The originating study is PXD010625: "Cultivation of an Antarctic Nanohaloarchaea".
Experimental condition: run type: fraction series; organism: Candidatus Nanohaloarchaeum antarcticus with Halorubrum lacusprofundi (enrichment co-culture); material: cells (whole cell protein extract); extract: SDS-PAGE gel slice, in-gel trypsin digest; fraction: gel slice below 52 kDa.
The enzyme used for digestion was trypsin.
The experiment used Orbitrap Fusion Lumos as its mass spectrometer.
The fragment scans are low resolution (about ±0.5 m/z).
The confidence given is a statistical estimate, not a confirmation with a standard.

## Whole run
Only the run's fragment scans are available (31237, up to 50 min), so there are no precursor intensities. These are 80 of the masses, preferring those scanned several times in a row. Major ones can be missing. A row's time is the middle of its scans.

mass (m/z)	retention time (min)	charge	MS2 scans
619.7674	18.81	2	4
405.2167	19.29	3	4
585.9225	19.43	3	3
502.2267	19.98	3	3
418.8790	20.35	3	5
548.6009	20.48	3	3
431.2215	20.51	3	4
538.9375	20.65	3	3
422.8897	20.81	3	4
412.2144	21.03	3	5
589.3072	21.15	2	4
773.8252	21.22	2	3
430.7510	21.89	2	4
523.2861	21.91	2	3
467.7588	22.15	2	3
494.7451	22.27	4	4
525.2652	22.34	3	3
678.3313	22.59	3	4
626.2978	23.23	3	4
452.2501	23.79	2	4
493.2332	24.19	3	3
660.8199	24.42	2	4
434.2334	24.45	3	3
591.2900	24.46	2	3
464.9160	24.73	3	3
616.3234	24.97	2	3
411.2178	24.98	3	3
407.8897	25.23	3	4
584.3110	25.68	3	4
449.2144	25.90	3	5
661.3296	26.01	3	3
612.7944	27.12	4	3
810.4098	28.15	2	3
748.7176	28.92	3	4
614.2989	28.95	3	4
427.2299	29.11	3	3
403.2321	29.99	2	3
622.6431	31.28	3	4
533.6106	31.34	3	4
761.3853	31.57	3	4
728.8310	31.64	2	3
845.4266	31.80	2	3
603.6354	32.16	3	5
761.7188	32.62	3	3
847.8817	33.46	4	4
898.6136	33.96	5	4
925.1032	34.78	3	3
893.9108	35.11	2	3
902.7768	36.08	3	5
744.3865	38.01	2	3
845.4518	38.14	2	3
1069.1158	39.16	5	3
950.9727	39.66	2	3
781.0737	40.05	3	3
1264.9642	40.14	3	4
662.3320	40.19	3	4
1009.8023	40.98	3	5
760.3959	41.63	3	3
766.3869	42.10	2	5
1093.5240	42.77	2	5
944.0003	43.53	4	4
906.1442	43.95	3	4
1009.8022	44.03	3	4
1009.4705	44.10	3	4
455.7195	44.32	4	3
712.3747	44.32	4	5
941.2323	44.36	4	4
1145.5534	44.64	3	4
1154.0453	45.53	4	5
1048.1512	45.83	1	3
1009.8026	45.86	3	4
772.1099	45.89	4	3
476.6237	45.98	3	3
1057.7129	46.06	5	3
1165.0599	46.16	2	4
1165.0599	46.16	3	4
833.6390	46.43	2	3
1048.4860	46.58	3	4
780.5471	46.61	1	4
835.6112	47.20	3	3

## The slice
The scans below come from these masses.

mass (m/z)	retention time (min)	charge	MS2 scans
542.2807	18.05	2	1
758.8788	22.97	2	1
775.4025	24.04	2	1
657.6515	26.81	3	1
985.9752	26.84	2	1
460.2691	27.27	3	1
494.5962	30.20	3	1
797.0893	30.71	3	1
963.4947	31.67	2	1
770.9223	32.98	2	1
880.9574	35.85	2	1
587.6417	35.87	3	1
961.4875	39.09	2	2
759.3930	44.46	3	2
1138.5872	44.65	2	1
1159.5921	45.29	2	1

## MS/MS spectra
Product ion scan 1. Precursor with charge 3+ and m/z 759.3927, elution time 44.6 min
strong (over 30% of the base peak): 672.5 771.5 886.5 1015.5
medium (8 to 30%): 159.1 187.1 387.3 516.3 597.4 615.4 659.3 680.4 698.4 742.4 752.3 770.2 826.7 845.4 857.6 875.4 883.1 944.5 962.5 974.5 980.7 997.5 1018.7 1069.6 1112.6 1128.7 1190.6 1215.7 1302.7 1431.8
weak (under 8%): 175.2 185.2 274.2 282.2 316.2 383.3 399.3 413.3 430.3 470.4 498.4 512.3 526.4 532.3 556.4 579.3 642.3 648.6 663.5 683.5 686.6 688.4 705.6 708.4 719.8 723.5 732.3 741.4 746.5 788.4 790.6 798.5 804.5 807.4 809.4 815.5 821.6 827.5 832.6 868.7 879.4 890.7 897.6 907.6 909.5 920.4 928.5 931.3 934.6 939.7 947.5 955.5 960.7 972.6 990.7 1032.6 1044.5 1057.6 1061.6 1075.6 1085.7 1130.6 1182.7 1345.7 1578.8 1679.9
Hits:
1. SVEPIATFESSLEDVGVELVR (confidence 99%)
Assignments: {"672.5": "y6+", "1015.5": "y9+", "886.5": "y8+", "771.5": "y7+", "516.3": "y4+", "1302.7": "y12+", "1128.7": "y10+", "615.4": "y5+", "1215.7": "y11+", "187.1": "b2+", "597.4": "b6+", "159.1": "a2+", "997.5": "y9-H2O+", "698.4": "b7+", "387.3": "y3+", "1431.8": "y13+", "974.5": "b9+", "845.4": "b8+", "680.4": "b7-H2O+", "1578.8": "y14+", "316.2": "b3+", "1679.9": "y15+", "274.2": "y2+", "1130.6": "b11-H2O+", "413.3": "b4+", "526.4": "b5+", "175.2": "y1+", "1061.6": "b10+"}

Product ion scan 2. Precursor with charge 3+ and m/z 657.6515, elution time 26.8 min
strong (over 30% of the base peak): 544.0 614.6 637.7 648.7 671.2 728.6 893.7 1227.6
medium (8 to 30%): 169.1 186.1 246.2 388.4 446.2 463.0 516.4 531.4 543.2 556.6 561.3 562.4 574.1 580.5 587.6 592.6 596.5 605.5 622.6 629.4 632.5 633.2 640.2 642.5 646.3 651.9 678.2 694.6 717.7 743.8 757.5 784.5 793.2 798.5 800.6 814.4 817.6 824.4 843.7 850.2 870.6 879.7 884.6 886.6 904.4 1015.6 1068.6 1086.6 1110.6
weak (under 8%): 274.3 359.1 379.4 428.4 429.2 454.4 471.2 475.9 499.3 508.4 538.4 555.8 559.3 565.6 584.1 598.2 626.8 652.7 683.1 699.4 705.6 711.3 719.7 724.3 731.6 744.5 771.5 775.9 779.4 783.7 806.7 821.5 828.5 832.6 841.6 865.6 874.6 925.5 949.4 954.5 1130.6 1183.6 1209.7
Hits:
1. GQSNEDLPDEEKLQGRGV (confidence 99%)
Assignments: {"614.6": "y11++", "893.7": "y16++", "1227.6": "y11+", "671.2": "y12++", "728.6": "y13++ or b13++", "793.2": "y14++", "850.2": "y15++", "757.5": "y7+", "884.6": "y16-H2O++", "629.4": "y6+", "516.4": "y5+", "605.5": "y11-H2O++", "186.1": "b2+", "651.9": "p-H2O+++", "1015.6": "y9+", "388.4": "y4+", "886.6": "y8+", "543.2": "b10++", "169.1": "b2-NH3+", "1130.6": "y10+", "508.4": "y9++", "1209.7": "y11-H2O+", "379.4": "y7++"}

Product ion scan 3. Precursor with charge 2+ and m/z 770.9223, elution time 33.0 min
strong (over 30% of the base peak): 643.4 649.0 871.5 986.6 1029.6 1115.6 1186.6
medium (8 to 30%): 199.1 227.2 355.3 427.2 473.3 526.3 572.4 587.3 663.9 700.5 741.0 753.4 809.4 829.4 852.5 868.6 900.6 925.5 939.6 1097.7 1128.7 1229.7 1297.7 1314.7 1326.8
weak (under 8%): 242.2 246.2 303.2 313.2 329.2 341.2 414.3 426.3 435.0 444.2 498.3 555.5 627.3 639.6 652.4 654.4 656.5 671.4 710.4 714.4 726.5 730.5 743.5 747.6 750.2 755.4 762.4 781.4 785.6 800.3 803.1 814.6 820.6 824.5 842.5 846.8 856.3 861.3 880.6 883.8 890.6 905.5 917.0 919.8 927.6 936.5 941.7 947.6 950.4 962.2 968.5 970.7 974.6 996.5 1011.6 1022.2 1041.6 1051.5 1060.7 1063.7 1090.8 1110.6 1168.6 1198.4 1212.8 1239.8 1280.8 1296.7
Hits:
1. LLQAEDVEAVGLGAR (confidence 99%)
Assignments: {"1186.6": "y12+", "1115.6": "y11+", "986.6": "y10+", "871.5": "y9+", "649.0": "y13-H2O++", "643.4": "y7+", "1314.7": "y13+", "473.3": "y5+", "1297.7": "y13-NH3+", "572.4": "y6+", "355.3": "b3+", "199.1": "a2+", "227.2": "b2+", "1097.7": "a11+ or y11-H2O+", "426.3": "b4+", "1296.7": "y13-H2O+", "246.2": "y2+", "303.2": "y3+", "714.4": "y14++", "968.5": "y10-H2O+", "652.4": "b6-H2O+", "1051.5": "b10-NH3+", "1168.6": "y12-H2O+"}

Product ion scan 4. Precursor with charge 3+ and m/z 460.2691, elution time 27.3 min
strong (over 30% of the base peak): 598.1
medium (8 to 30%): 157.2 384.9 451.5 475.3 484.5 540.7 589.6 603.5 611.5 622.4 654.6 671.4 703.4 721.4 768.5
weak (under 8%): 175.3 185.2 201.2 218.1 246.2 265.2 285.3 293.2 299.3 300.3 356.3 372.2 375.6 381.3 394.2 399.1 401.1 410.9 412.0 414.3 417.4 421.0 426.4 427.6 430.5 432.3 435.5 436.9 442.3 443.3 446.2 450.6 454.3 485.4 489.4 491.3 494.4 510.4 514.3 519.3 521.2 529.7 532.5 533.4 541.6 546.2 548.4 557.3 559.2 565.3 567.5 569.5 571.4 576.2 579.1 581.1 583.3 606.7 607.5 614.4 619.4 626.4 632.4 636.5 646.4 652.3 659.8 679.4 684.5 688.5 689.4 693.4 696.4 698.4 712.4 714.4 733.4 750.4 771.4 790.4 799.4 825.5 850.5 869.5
Hits:
1. AINLLREHGISR (confidence 99%)
Assignments: {"598.1": "y10++", "484.5": "y8++", "540.7": "y9++", "157.2": "a2+ or y1-H2O+", "475.3": "y8-H2O++", "654.6": "y11++", "432.3": "y4+", "185.2": "b2+", "698.4": "y6+", "299.3": "b3+"}

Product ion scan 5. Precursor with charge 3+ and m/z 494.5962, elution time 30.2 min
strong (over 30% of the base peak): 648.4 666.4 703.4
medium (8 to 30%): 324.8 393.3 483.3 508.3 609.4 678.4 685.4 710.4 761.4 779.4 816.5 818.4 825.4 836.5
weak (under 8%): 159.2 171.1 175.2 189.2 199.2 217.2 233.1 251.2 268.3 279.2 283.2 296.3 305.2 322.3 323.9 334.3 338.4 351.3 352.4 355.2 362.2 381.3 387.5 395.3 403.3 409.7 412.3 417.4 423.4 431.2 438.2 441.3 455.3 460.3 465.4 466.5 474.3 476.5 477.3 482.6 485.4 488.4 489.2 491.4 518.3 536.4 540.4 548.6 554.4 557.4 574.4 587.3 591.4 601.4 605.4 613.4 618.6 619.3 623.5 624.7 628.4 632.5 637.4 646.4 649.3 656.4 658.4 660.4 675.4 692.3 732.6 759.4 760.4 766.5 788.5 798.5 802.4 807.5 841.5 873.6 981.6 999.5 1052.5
Hits:
1. KSPVAYGLGTDAFR (confidence 99%)
Assignments: {"666.4": "y6+", "703.4": "b7+", "648.4": "y6-H2O+", "508.3": "y4+", "483.3": "b5+", "836.5": "y8+", "609.4": "y5+", "393.3": "y3+", "818.4": "y8-H2O+", "685.4": "b7-H2O+", "816.5": "b8+", "779.4": "y7+", "761.4": "y7-H2O+", "465.4": "b5-H2O+", "646.4": "b6+", "873.6": "b9+", "322.3": "y2+", "412.3": "b4+", "649.3": "y6-H2O+ 13C", "175.2": "y1+", "628.4": "b6-H2O+", "999.5": "y9+", "395.3": "b4-NH3+"}

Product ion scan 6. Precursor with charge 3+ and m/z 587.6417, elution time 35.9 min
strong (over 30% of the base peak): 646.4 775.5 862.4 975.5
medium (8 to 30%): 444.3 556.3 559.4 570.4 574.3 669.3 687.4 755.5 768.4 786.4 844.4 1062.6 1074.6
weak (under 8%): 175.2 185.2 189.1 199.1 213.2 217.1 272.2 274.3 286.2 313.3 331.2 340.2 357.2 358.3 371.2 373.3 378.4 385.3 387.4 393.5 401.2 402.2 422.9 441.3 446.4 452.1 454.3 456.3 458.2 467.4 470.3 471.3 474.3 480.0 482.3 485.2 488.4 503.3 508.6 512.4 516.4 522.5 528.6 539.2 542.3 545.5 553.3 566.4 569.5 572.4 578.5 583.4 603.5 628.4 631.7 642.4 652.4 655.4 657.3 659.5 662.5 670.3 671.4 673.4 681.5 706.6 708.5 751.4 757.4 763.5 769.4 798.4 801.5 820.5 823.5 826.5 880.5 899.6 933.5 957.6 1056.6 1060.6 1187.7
Hits:
1. DTNATAIVLSESDGLVR (confidence 99%)
Assignments: {"862.4": "y8+", "646.4": "y6+", "975.5": "y9+", "775.5": "y7+", "687.4": "b7+", "444.3": "y4+", "556.3": "b6-H2O+", "786.4": "b8+", "559.4": "y5+", "669.3": "b7-H2O+", "574.3": "b6+", "1074.6": "y10+", "768.4": "b8-H2O+", "844.4": "y8-H2O+", "757.4": "y7-H2O+", "189.1": "a2+", "217.1": "b2+", "402.2": "b4+", "1187.7": "y11+", "503.3": "b5+", "175.2": "y1+", "331.2": "b3+", "274.3": "y2+", "542.3": "y5-NH3+", "899.6": "b9+", "199.1": "b2-H2O+", "628.4": "y6-H2O+"}

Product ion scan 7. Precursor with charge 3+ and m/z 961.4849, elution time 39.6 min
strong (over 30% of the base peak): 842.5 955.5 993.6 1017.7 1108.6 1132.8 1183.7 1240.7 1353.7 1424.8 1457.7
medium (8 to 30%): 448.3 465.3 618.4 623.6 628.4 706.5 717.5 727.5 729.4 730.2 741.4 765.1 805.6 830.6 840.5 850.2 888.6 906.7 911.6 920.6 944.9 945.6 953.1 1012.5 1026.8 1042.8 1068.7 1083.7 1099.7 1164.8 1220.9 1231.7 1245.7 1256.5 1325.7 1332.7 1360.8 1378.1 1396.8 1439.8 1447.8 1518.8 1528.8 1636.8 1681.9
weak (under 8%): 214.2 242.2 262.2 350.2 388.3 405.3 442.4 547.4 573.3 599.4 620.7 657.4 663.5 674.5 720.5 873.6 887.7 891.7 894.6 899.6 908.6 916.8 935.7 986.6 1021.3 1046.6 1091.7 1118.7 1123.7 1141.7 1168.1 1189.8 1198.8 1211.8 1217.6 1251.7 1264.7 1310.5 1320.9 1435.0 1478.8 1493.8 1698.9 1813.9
Hits:
1. GRVEGLDDLLDGLAPDHDYLVAVGESR at M+1 (confidence 99%)
Assignments: {"1457.7": "y13+", "1017.7": "b19-H2O++", "1424.8": "b14+", "1132.8": "b21++", "1240.7": "b12+", "1183.7": "b11+", "1108.6": "y10+", "993.6": "y9+", "842.5": "b8+", "1353.7": "b13+", "1245.7": "y11+", "729.4": "y13++", "765.1": "y14++", "850.2": "y16++", "1681.9": "y16-NH3+", "717.5": "y7+", "623.6": "y11++", "618.4": "y6+", "1528.8": "y14+", "830.6": "y8+", "1026.8": "b19++", "1325.7": "y25-H2O++ or a13+", "1068.7": "b10+", "1636.8": "b16+", "1360.8": "y12+", "727.5": "b7+", "944.9": "b18++", "1220.9": "y23++", "448.3": "y4+", "1439.8": "y13-H2O+", "214.2": "b2+", "1168.1": "b22++", "547.4": "y5+", "720.5": "y13-H2O++", "442.4": "b4+", "262.2": "y2+", "1217.6": "b23++", "1698.9": "y16+", "1211.8": "y23-H2O++", "1813.9": "y17+", "1123.7": "b21-H2O++", "887.7": "b17++"}

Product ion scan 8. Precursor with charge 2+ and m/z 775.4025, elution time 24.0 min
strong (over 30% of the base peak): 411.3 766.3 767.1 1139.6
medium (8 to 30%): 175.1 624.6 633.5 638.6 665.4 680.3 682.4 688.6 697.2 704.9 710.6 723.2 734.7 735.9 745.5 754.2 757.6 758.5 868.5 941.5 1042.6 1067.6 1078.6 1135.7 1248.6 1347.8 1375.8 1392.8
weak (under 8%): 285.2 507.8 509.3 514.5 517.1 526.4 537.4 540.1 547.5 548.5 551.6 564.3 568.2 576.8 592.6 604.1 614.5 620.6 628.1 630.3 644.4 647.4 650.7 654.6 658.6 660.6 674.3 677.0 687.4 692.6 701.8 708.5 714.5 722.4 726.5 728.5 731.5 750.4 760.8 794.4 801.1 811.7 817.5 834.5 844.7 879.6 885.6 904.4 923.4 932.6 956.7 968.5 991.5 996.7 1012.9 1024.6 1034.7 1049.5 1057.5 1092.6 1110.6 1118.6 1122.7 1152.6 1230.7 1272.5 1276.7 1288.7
Hits:
1. GVQIGHFERDHVR (confidence 99%)
Assignments: {"1139.6": "b10+", "766.3": "p-H2O++", "411.3": "y3+", "1375.8": "b12+", "688.6": "b12++ or y11-H2O++", "682.4": "y5+", "175.1": "y1+", "868.5": "b8+", "1248.6": "y10-NH3+ or a11+", "665.4": "y5-NH3+", "941.5": "y7-NH3+", "1078.6": "y8-NH3+", "633.5": "y10++", "1276.7": "b11+", "1024.6": "b9+", "285.2": "b3+", "576.8": "y9++", "722.4": "b7-NH3+", "526.4": "y4+", "509.3": "y4-NH3+", "1152.6": "y9+"}

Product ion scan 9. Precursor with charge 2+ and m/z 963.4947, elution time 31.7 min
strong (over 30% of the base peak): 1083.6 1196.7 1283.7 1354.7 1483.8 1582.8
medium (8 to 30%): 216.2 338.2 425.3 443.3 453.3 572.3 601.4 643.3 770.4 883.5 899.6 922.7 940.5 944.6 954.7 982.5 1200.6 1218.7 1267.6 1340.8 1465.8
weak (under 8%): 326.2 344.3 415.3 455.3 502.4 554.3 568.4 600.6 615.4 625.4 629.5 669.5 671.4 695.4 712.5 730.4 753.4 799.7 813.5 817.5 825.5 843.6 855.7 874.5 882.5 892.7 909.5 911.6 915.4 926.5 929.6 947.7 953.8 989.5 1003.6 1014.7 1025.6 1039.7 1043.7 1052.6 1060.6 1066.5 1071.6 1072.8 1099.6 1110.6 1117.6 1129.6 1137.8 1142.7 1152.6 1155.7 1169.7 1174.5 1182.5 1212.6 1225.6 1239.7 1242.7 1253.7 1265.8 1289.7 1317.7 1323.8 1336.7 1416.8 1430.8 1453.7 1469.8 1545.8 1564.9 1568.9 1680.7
Hits:
1. GASKVEASITVLTTDDYR (confidence 99%)
Assignments: {"1483.8": "y13+", "1283.7": "y11+", "1354.7": "y12+", "1582.8": "y14+", "1083.6": "y9+", "1196.7": "y10+", "883.5": "y7+", "338.2": "y2+", "443.3": "b5+", "770.4": "y6+", "982.5": "y8+", "1340.8": "b14-H2O+", "954.7": "p-H2O++", "1465.8": "y13-H2O+", "572.3": "b6+", "216.2": "b3+", "425.3": "b5-H2O+", "643.3": "b7+", "453.3": "y3+", "944.6": "b10+", "899.6": "y16++", "344.3": "b4+", "843.6": "b9+", "730.4": "b8+", "415.3": "a5+", "326.2": "b4-H2O+", "1336.7": "y12-H2O+", "1043.7": "b11+", "712.5": "b8-H2O+", "753.4": "y6-NH3+", "625.4": "b7-H2O+", "1564.9": "y14-H2O+", "554.3": "b6-H2O+", "1239.7": "b13-H2O+", "615.4": "a7+", "825.5": "b9-H2O+", "568.4": "y4+", "1025.6": "b11-H2O+", "1066.5": "y9-NH3+", "1265.8": "y11-H2O+"}

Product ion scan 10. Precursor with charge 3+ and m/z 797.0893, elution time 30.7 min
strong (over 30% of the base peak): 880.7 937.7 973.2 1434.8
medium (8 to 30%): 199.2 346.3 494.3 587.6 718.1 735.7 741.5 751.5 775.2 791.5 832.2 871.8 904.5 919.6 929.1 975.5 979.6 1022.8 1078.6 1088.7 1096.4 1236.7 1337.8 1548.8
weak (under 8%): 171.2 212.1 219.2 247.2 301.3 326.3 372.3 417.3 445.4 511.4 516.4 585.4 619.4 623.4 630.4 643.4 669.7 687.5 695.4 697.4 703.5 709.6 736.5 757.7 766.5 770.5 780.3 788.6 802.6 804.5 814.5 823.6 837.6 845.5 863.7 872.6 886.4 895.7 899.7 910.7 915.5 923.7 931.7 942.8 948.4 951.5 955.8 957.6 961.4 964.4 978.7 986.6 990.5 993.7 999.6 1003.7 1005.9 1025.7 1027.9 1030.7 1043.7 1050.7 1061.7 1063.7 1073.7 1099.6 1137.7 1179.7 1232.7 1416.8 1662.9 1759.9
Hits:
1. VVFVANPNNPTGTVVEKEGVYR (confidence 99%)
Assignments: {"880.7": "y16++", "1434.8": "y13+", "973.2": "y18++", "937.7": "y17++", "718.1": "y13++", "871.8": "y16-H2O++", "1096.4": "y20++", "346.3": "b3+", "979.6": "y8+", "775.2": "y14++", "1236.7": "y11+", "1022.8": "y19++", "1078.6": "y9+", "1548.8": "y14+", "199.2": "b2+", "751.5": "y6+", "832.2": "y15++", "791.5": "p-H2O+++", "1337.8": "y12+", "587.6": "y16+++", "494.3": "y4+", "417.3": "a4+", "171.2": "a2+", "623.4": "y5+", "1179.7": "y10+", "219.2": "y3++", "445.4": "b4+", "1061.7": "y9-NH3+", "630.4": "b6+", "1416.8": "y13-H2O+", "1662.9": "y15+", "1759.9": "y16+", "516.4": "b5+"}

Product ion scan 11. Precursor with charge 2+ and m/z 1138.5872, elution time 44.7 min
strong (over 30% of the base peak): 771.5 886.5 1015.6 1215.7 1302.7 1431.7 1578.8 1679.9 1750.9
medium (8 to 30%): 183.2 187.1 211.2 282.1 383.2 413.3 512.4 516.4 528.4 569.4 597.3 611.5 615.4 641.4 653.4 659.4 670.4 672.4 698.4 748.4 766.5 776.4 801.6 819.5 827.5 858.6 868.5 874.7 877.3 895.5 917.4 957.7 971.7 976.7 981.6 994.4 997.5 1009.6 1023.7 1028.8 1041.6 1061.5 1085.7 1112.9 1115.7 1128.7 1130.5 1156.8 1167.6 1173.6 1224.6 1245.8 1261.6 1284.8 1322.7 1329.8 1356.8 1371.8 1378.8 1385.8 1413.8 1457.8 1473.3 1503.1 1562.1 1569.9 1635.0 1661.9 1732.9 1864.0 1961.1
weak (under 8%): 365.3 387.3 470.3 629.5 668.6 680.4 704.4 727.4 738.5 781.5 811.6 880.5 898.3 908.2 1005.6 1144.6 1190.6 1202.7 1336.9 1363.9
The same neutral mass as scan 1, in a different charge state and at about the same time. Recurring here: that scan's y8+, y9+, y10+, y11+, y12+, y13+, y14+ and y15+.
Hits:
1. SVEPIATFESSLEDVGVELVR (confidence 99%)
Assignments: {"1679.9": "y15+", "1578.8": "y14+", "1302.7": "y12+", "1750.9": "y16+", "1431.7": "y13+", "1215.7": "y11+", "771.5": "y7+", "1015.6": "y9+", "886.5": "y8+", "1128.7": "y10+", "672.4": "y6+", "1961.1": "y18+", "1413.8": "y13-H2O+", "516.4": "y4+", "827.5": "b8-H2O+", "413.3": "b4+", "1661.9": "b16+", "1732.9": "y16-H2O+ or a17+", "597.3": "b6+", "1864.0": "y17+", "670.4": "a7+", "569.4": "a6+", "1061.5": "b10+", "187.1": "b2+", "1261.6": "b12+", "868.5": "y8-H2O+", "698.4": "b7+", "615.4": "y5+", "680.4": "b7-H2O+", "387.3": "y3+"}

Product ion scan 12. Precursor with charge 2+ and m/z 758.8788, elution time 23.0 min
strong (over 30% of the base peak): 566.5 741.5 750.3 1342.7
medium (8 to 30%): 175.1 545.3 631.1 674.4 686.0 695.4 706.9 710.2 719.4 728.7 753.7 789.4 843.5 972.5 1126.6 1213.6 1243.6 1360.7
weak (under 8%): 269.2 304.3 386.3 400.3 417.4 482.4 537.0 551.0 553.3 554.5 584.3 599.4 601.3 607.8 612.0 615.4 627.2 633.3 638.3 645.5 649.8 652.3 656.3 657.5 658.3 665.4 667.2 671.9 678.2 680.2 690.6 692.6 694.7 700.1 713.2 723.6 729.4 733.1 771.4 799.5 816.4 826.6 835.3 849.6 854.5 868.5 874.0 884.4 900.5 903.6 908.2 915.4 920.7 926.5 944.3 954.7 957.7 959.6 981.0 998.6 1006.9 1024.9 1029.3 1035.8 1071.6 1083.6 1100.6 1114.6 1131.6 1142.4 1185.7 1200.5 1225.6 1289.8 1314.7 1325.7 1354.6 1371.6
Hits:
1. KQEWRDEGAIER (confidence 99%)
Assignments: {"750.3": "p-H2O++", "1342.7": "b11+", "566.5": "y9++", "843.5": "b6+", "674.4": "y6+", "972.5": "b7+", "545.3": "y5+", "175.1": "y1+", "1243.6": "y10-NH3+", "789.4": "y7+", "1213.6": "b10+", "686.0": "y11-H2O++", "631.1": "y10++", "1371.6": "y11-NH3+", "1100.6": "b9+", "1131.6": "y9+", "1083.6": "b9-NH3+", "1325.7": "b11-NH3+", "386.3": "b3+", "1114.6": "y9-NH3+", "771.4": "y7-H2O+", "400.3": "y3-NH3+", "417.4": "y3+", "304.3": "y2+"}

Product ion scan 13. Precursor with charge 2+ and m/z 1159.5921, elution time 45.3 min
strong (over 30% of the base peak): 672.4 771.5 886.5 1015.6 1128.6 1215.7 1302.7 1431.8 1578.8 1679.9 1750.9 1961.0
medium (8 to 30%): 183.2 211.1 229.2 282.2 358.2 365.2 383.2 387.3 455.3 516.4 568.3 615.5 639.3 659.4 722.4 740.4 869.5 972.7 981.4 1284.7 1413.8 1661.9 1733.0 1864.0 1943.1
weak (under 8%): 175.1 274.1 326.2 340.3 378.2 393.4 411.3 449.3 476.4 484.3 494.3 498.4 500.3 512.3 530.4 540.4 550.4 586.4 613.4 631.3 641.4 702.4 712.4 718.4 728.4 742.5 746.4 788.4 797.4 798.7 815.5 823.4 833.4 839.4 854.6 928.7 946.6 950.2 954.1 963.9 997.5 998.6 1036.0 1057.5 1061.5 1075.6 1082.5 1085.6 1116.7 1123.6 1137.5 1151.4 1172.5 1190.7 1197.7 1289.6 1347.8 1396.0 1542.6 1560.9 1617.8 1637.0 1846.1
Against scan 11, the neutral mass is about 42.01 Da heavier. Shared peaks include scan 11's y11+, y12+, y13+, y14+, y15+, y16+, y17+ and y18+. Shifted by that mass: scan 11's b2+ to 229.2, b4+ to 455.3, b6+ to 639.3, b7+ to 740.4.
Hits:
1. [Acetyl]-SVEPIATFESSLEDVGVELVR (confidence 99%)
Assignments: {"1679.9": "y15+", "1302.7": "y12+", "1578.8": "y14+", "1431.8": "y13+", "1750.9": "y16+", "1961.0": "y18+", "672.4": "y6+", "1015.6": "y9+", "1215.7": "y11+", "771.5": "y7+", "886.5": "y8+", "1128.6": "y10+", "358.2": "b3+", "516.4": "y4+", "869.5": "y8-NH3+ or b8-H2O+", "568.3": "b5+", "211.1": "b2-H2O+", "455.3": "b4+", "639.3": "b6+", "722.4": "b7-H2O+", "1413.8": "y13-H2O+", "229.2": "b2+", "740.4": "b7+", "981.4": "y18++", "387.3": "y3+", "1661.9": "y15-H2O+", "615.5": "y5+", "1284.7": "y12-H2O+", "1943.1": "y18-H2O+", "1864.0": "y17+", "175.1": "y1+", "1560.9": "y14-H2O+", "997.5": "y9-H2O+", "1190.7": "b11+", "274.1": "y2+", "1197.7": "y11-H2O+", "1075.6": "a10+", "498.4": "y4-H2O+", "540.4": "a5+", "1172.5": "b11-H2O+", "340.3": "b3-H2O+", "550.4": "b5-H2O+", "712.4": "a7+", "1085.6": "b10-H2O+", "1846.1": "y17-H2O+"}

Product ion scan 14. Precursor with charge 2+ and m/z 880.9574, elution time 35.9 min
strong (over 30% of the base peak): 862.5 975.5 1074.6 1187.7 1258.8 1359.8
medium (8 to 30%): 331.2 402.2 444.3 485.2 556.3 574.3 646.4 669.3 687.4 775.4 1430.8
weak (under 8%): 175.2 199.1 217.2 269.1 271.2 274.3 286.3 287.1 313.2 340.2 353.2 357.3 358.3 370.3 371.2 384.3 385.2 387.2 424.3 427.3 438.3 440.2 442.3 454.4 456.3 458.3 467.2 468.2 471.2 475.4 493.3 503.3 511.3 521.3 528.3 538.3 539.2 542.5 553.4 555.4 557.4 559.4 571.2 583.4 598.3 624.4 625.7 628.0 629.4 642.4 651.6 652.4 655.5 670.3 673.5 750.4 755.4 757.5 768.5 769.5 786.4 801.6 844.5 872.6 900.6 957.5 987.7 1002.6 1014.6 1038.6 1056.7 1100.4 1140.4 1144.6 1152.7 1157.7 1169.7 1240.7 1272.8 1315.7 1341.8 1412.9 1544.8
The same neutral mass as scan 6, in a different charge state and at about the same time. Shared peaks include that scan's y4+, y5+, y6+, y7+, y8+, y9+, y10+ and y11+.
Hits:
1. DTNATAIVLSESDGLVR (confidence 99%)
Assignments: {"1074.6": "y10+", "975.5": "y9+", "1187.7": "y11+", "862.5": "y8+", "1258.8": "y12+", "1359.8": "y13+", "444.3": "y4+", "556.3": "b6-H2O+", "775.4": "y7+", "574.3": "b6+", "646.4": "y6+", "402.2": "b4+", "669.3": "b7-H2O+", "687.4": "b7+", "1430.8": "y14+", "485.2": "b5-H2O+", "331.2": "b3+", "786.4": "b8+", "1056.7": "y10-H2O+", "957.5": "y9-H2O+", "503.3": "b5+", "313.2": "b3-H2O+", "768.5": "b8-H2O+", "559.4": "y5+", "757.5": "y7-H2O+", "1169.7": "y11-H2O+", "175.2": "y1+", "1341.8": "y13-H2O+", "1544.8": "y15+", "1412.9": "y14-H2O+", "844.5": "y8-H2O+", "274.3": "y2+", "385.2": "b4-NH3+", "1240.7": "y12-H2O+", "217.2": "b2+", "199.1": "b2-H2O+", "387.2": "y3+"}

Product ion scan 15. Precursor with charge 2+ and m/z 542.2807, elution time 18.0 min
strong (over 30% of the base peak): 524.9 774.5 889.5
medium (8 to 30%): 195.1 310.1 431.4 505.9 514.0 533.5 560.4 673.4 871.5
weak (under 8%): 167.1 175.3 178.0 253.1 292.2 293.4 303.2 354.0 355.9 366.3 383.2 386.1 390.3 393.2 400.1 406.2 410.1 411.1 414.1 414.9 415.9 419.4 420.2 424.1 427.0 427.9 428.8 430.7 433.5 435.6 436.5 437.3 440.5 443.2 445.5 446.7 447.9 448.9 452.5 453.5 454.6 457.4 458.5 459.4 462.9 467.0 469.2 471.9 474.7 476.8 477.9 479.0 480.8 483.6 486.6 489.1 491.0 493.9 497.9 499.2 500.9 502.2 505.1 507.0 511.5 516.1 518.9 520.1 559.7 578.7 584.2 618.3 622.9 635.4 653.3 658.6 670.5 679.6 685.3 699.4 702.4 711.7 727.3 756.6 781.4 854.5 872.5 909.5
Hits:
1. GHDTLEQKR (confidence 99%)
Assignments: {"889.5": "y7+", "774.5": "y6+", "533.5": "p-H2O++", "195.1": "b2+", "514.0": "y8++", "560.4": "y4+", "673.4": "y5+", "310.1": "b3+", "431.4": "y3+", "871.5": "y7-H2O+", "411.1": "b4+", "175.3": "y1+", "653.3": "b6+", "167.1": "a2+", "393.2": "b4-H2O+", "909.5": "b8+", "781.4": "b7+", "292.2": "b3-H2O+", "303.2": "y2+"}

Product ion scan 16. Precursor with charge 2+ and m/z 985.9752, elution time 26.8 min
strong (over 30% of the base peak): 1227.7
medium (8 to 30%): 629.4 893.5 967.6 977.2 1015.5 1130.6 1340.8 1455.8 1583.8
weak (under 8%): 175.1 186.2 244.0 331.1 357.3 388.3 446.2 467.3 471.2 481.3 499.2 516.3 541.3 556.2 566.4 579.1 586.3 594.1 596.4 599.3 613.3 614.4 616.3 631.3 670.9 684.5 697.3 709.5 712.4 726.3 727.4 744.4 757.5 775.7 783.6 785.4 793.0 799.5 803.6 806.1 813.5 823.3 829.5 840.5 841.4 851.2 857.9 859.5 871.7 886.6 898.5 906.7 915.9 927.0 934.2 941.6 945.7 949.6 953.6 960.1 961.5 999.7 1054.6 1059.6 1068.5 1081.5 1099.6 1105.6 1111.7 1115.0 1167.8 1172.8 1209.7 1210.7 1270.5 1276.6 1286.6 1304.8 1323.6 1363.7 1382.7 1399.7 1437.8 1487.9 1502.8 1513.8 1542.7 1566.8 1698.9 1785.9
Same neutral mass as scan 2, in a different charge state and at about the same time. The peaks in common include scan 2's y6+, y7+, y8+, y9+, y10+, y11+, y12++ and y16++.
Hits:
1. GQSNEDLPDEEKLQGRGV (confidence 99%)
Assignments: {"1227.7": "y11+", "1340.8": "y12+", "1455.8": "y13+", "1015.5": "y9+", "977.2": "p-H2O++", "1583.8": "b14+", "893.5": "y16++", "1130.6": "y10+", "629.4": "y6+", "886.6": "y8+", "1209.7": "y11-H2O+", "757.5": "y7+", "388.3": "y4+", "1785.9": "y16+", "744.4": "b7+", "670.9": "y12++", "727.4": "b7-NH3+", "841.4": "b8+", "631.3": "b6+", "186.2": "b2+", "726.3": "b7-H2O+", "1698.9": "y15+", "1068.5": "b10-NH3+", "813.5": "a8+", "613.3": "b6-H2O+", "175.1": "y2+"}

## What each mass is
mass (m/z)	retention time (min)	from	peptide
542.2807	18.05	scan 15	GHDTLEQKR
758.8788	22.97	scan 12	KQEWRDEGAIER
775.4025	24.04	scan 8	GVQIGHFERDHVR
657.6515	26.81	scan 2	GQSNEDLPDEEKLQGRGV
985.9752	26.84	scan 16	GQSNEDLPDEEKLQGRGV
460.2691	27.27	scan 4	AINLLREHGISR
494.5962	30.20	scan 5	KSPVAYGLGTDAFR
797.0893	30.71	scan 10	VVFVANPNNPTGTVVEKEGVYR
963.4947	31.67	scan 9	GASKVEASITVLTTDDYR
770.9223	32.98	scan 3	LLQAEDVEAVGLGAR
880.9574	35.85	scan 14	DTNATAIVLSESDGLVR
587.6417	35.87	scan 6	DTNATAIVLSESDGLVR
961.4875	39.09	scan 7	GRVEGLDDLLDGLAPDHDYLVAVGESR at M+1
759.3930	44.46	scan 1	SVEPIATFESSLEDVGVELVR
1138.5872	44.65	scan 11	SVEPIATFESSLEDVGVELVR
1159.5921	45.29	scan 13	[Acetyl]-SVEPIATFESSLEDVGVELVR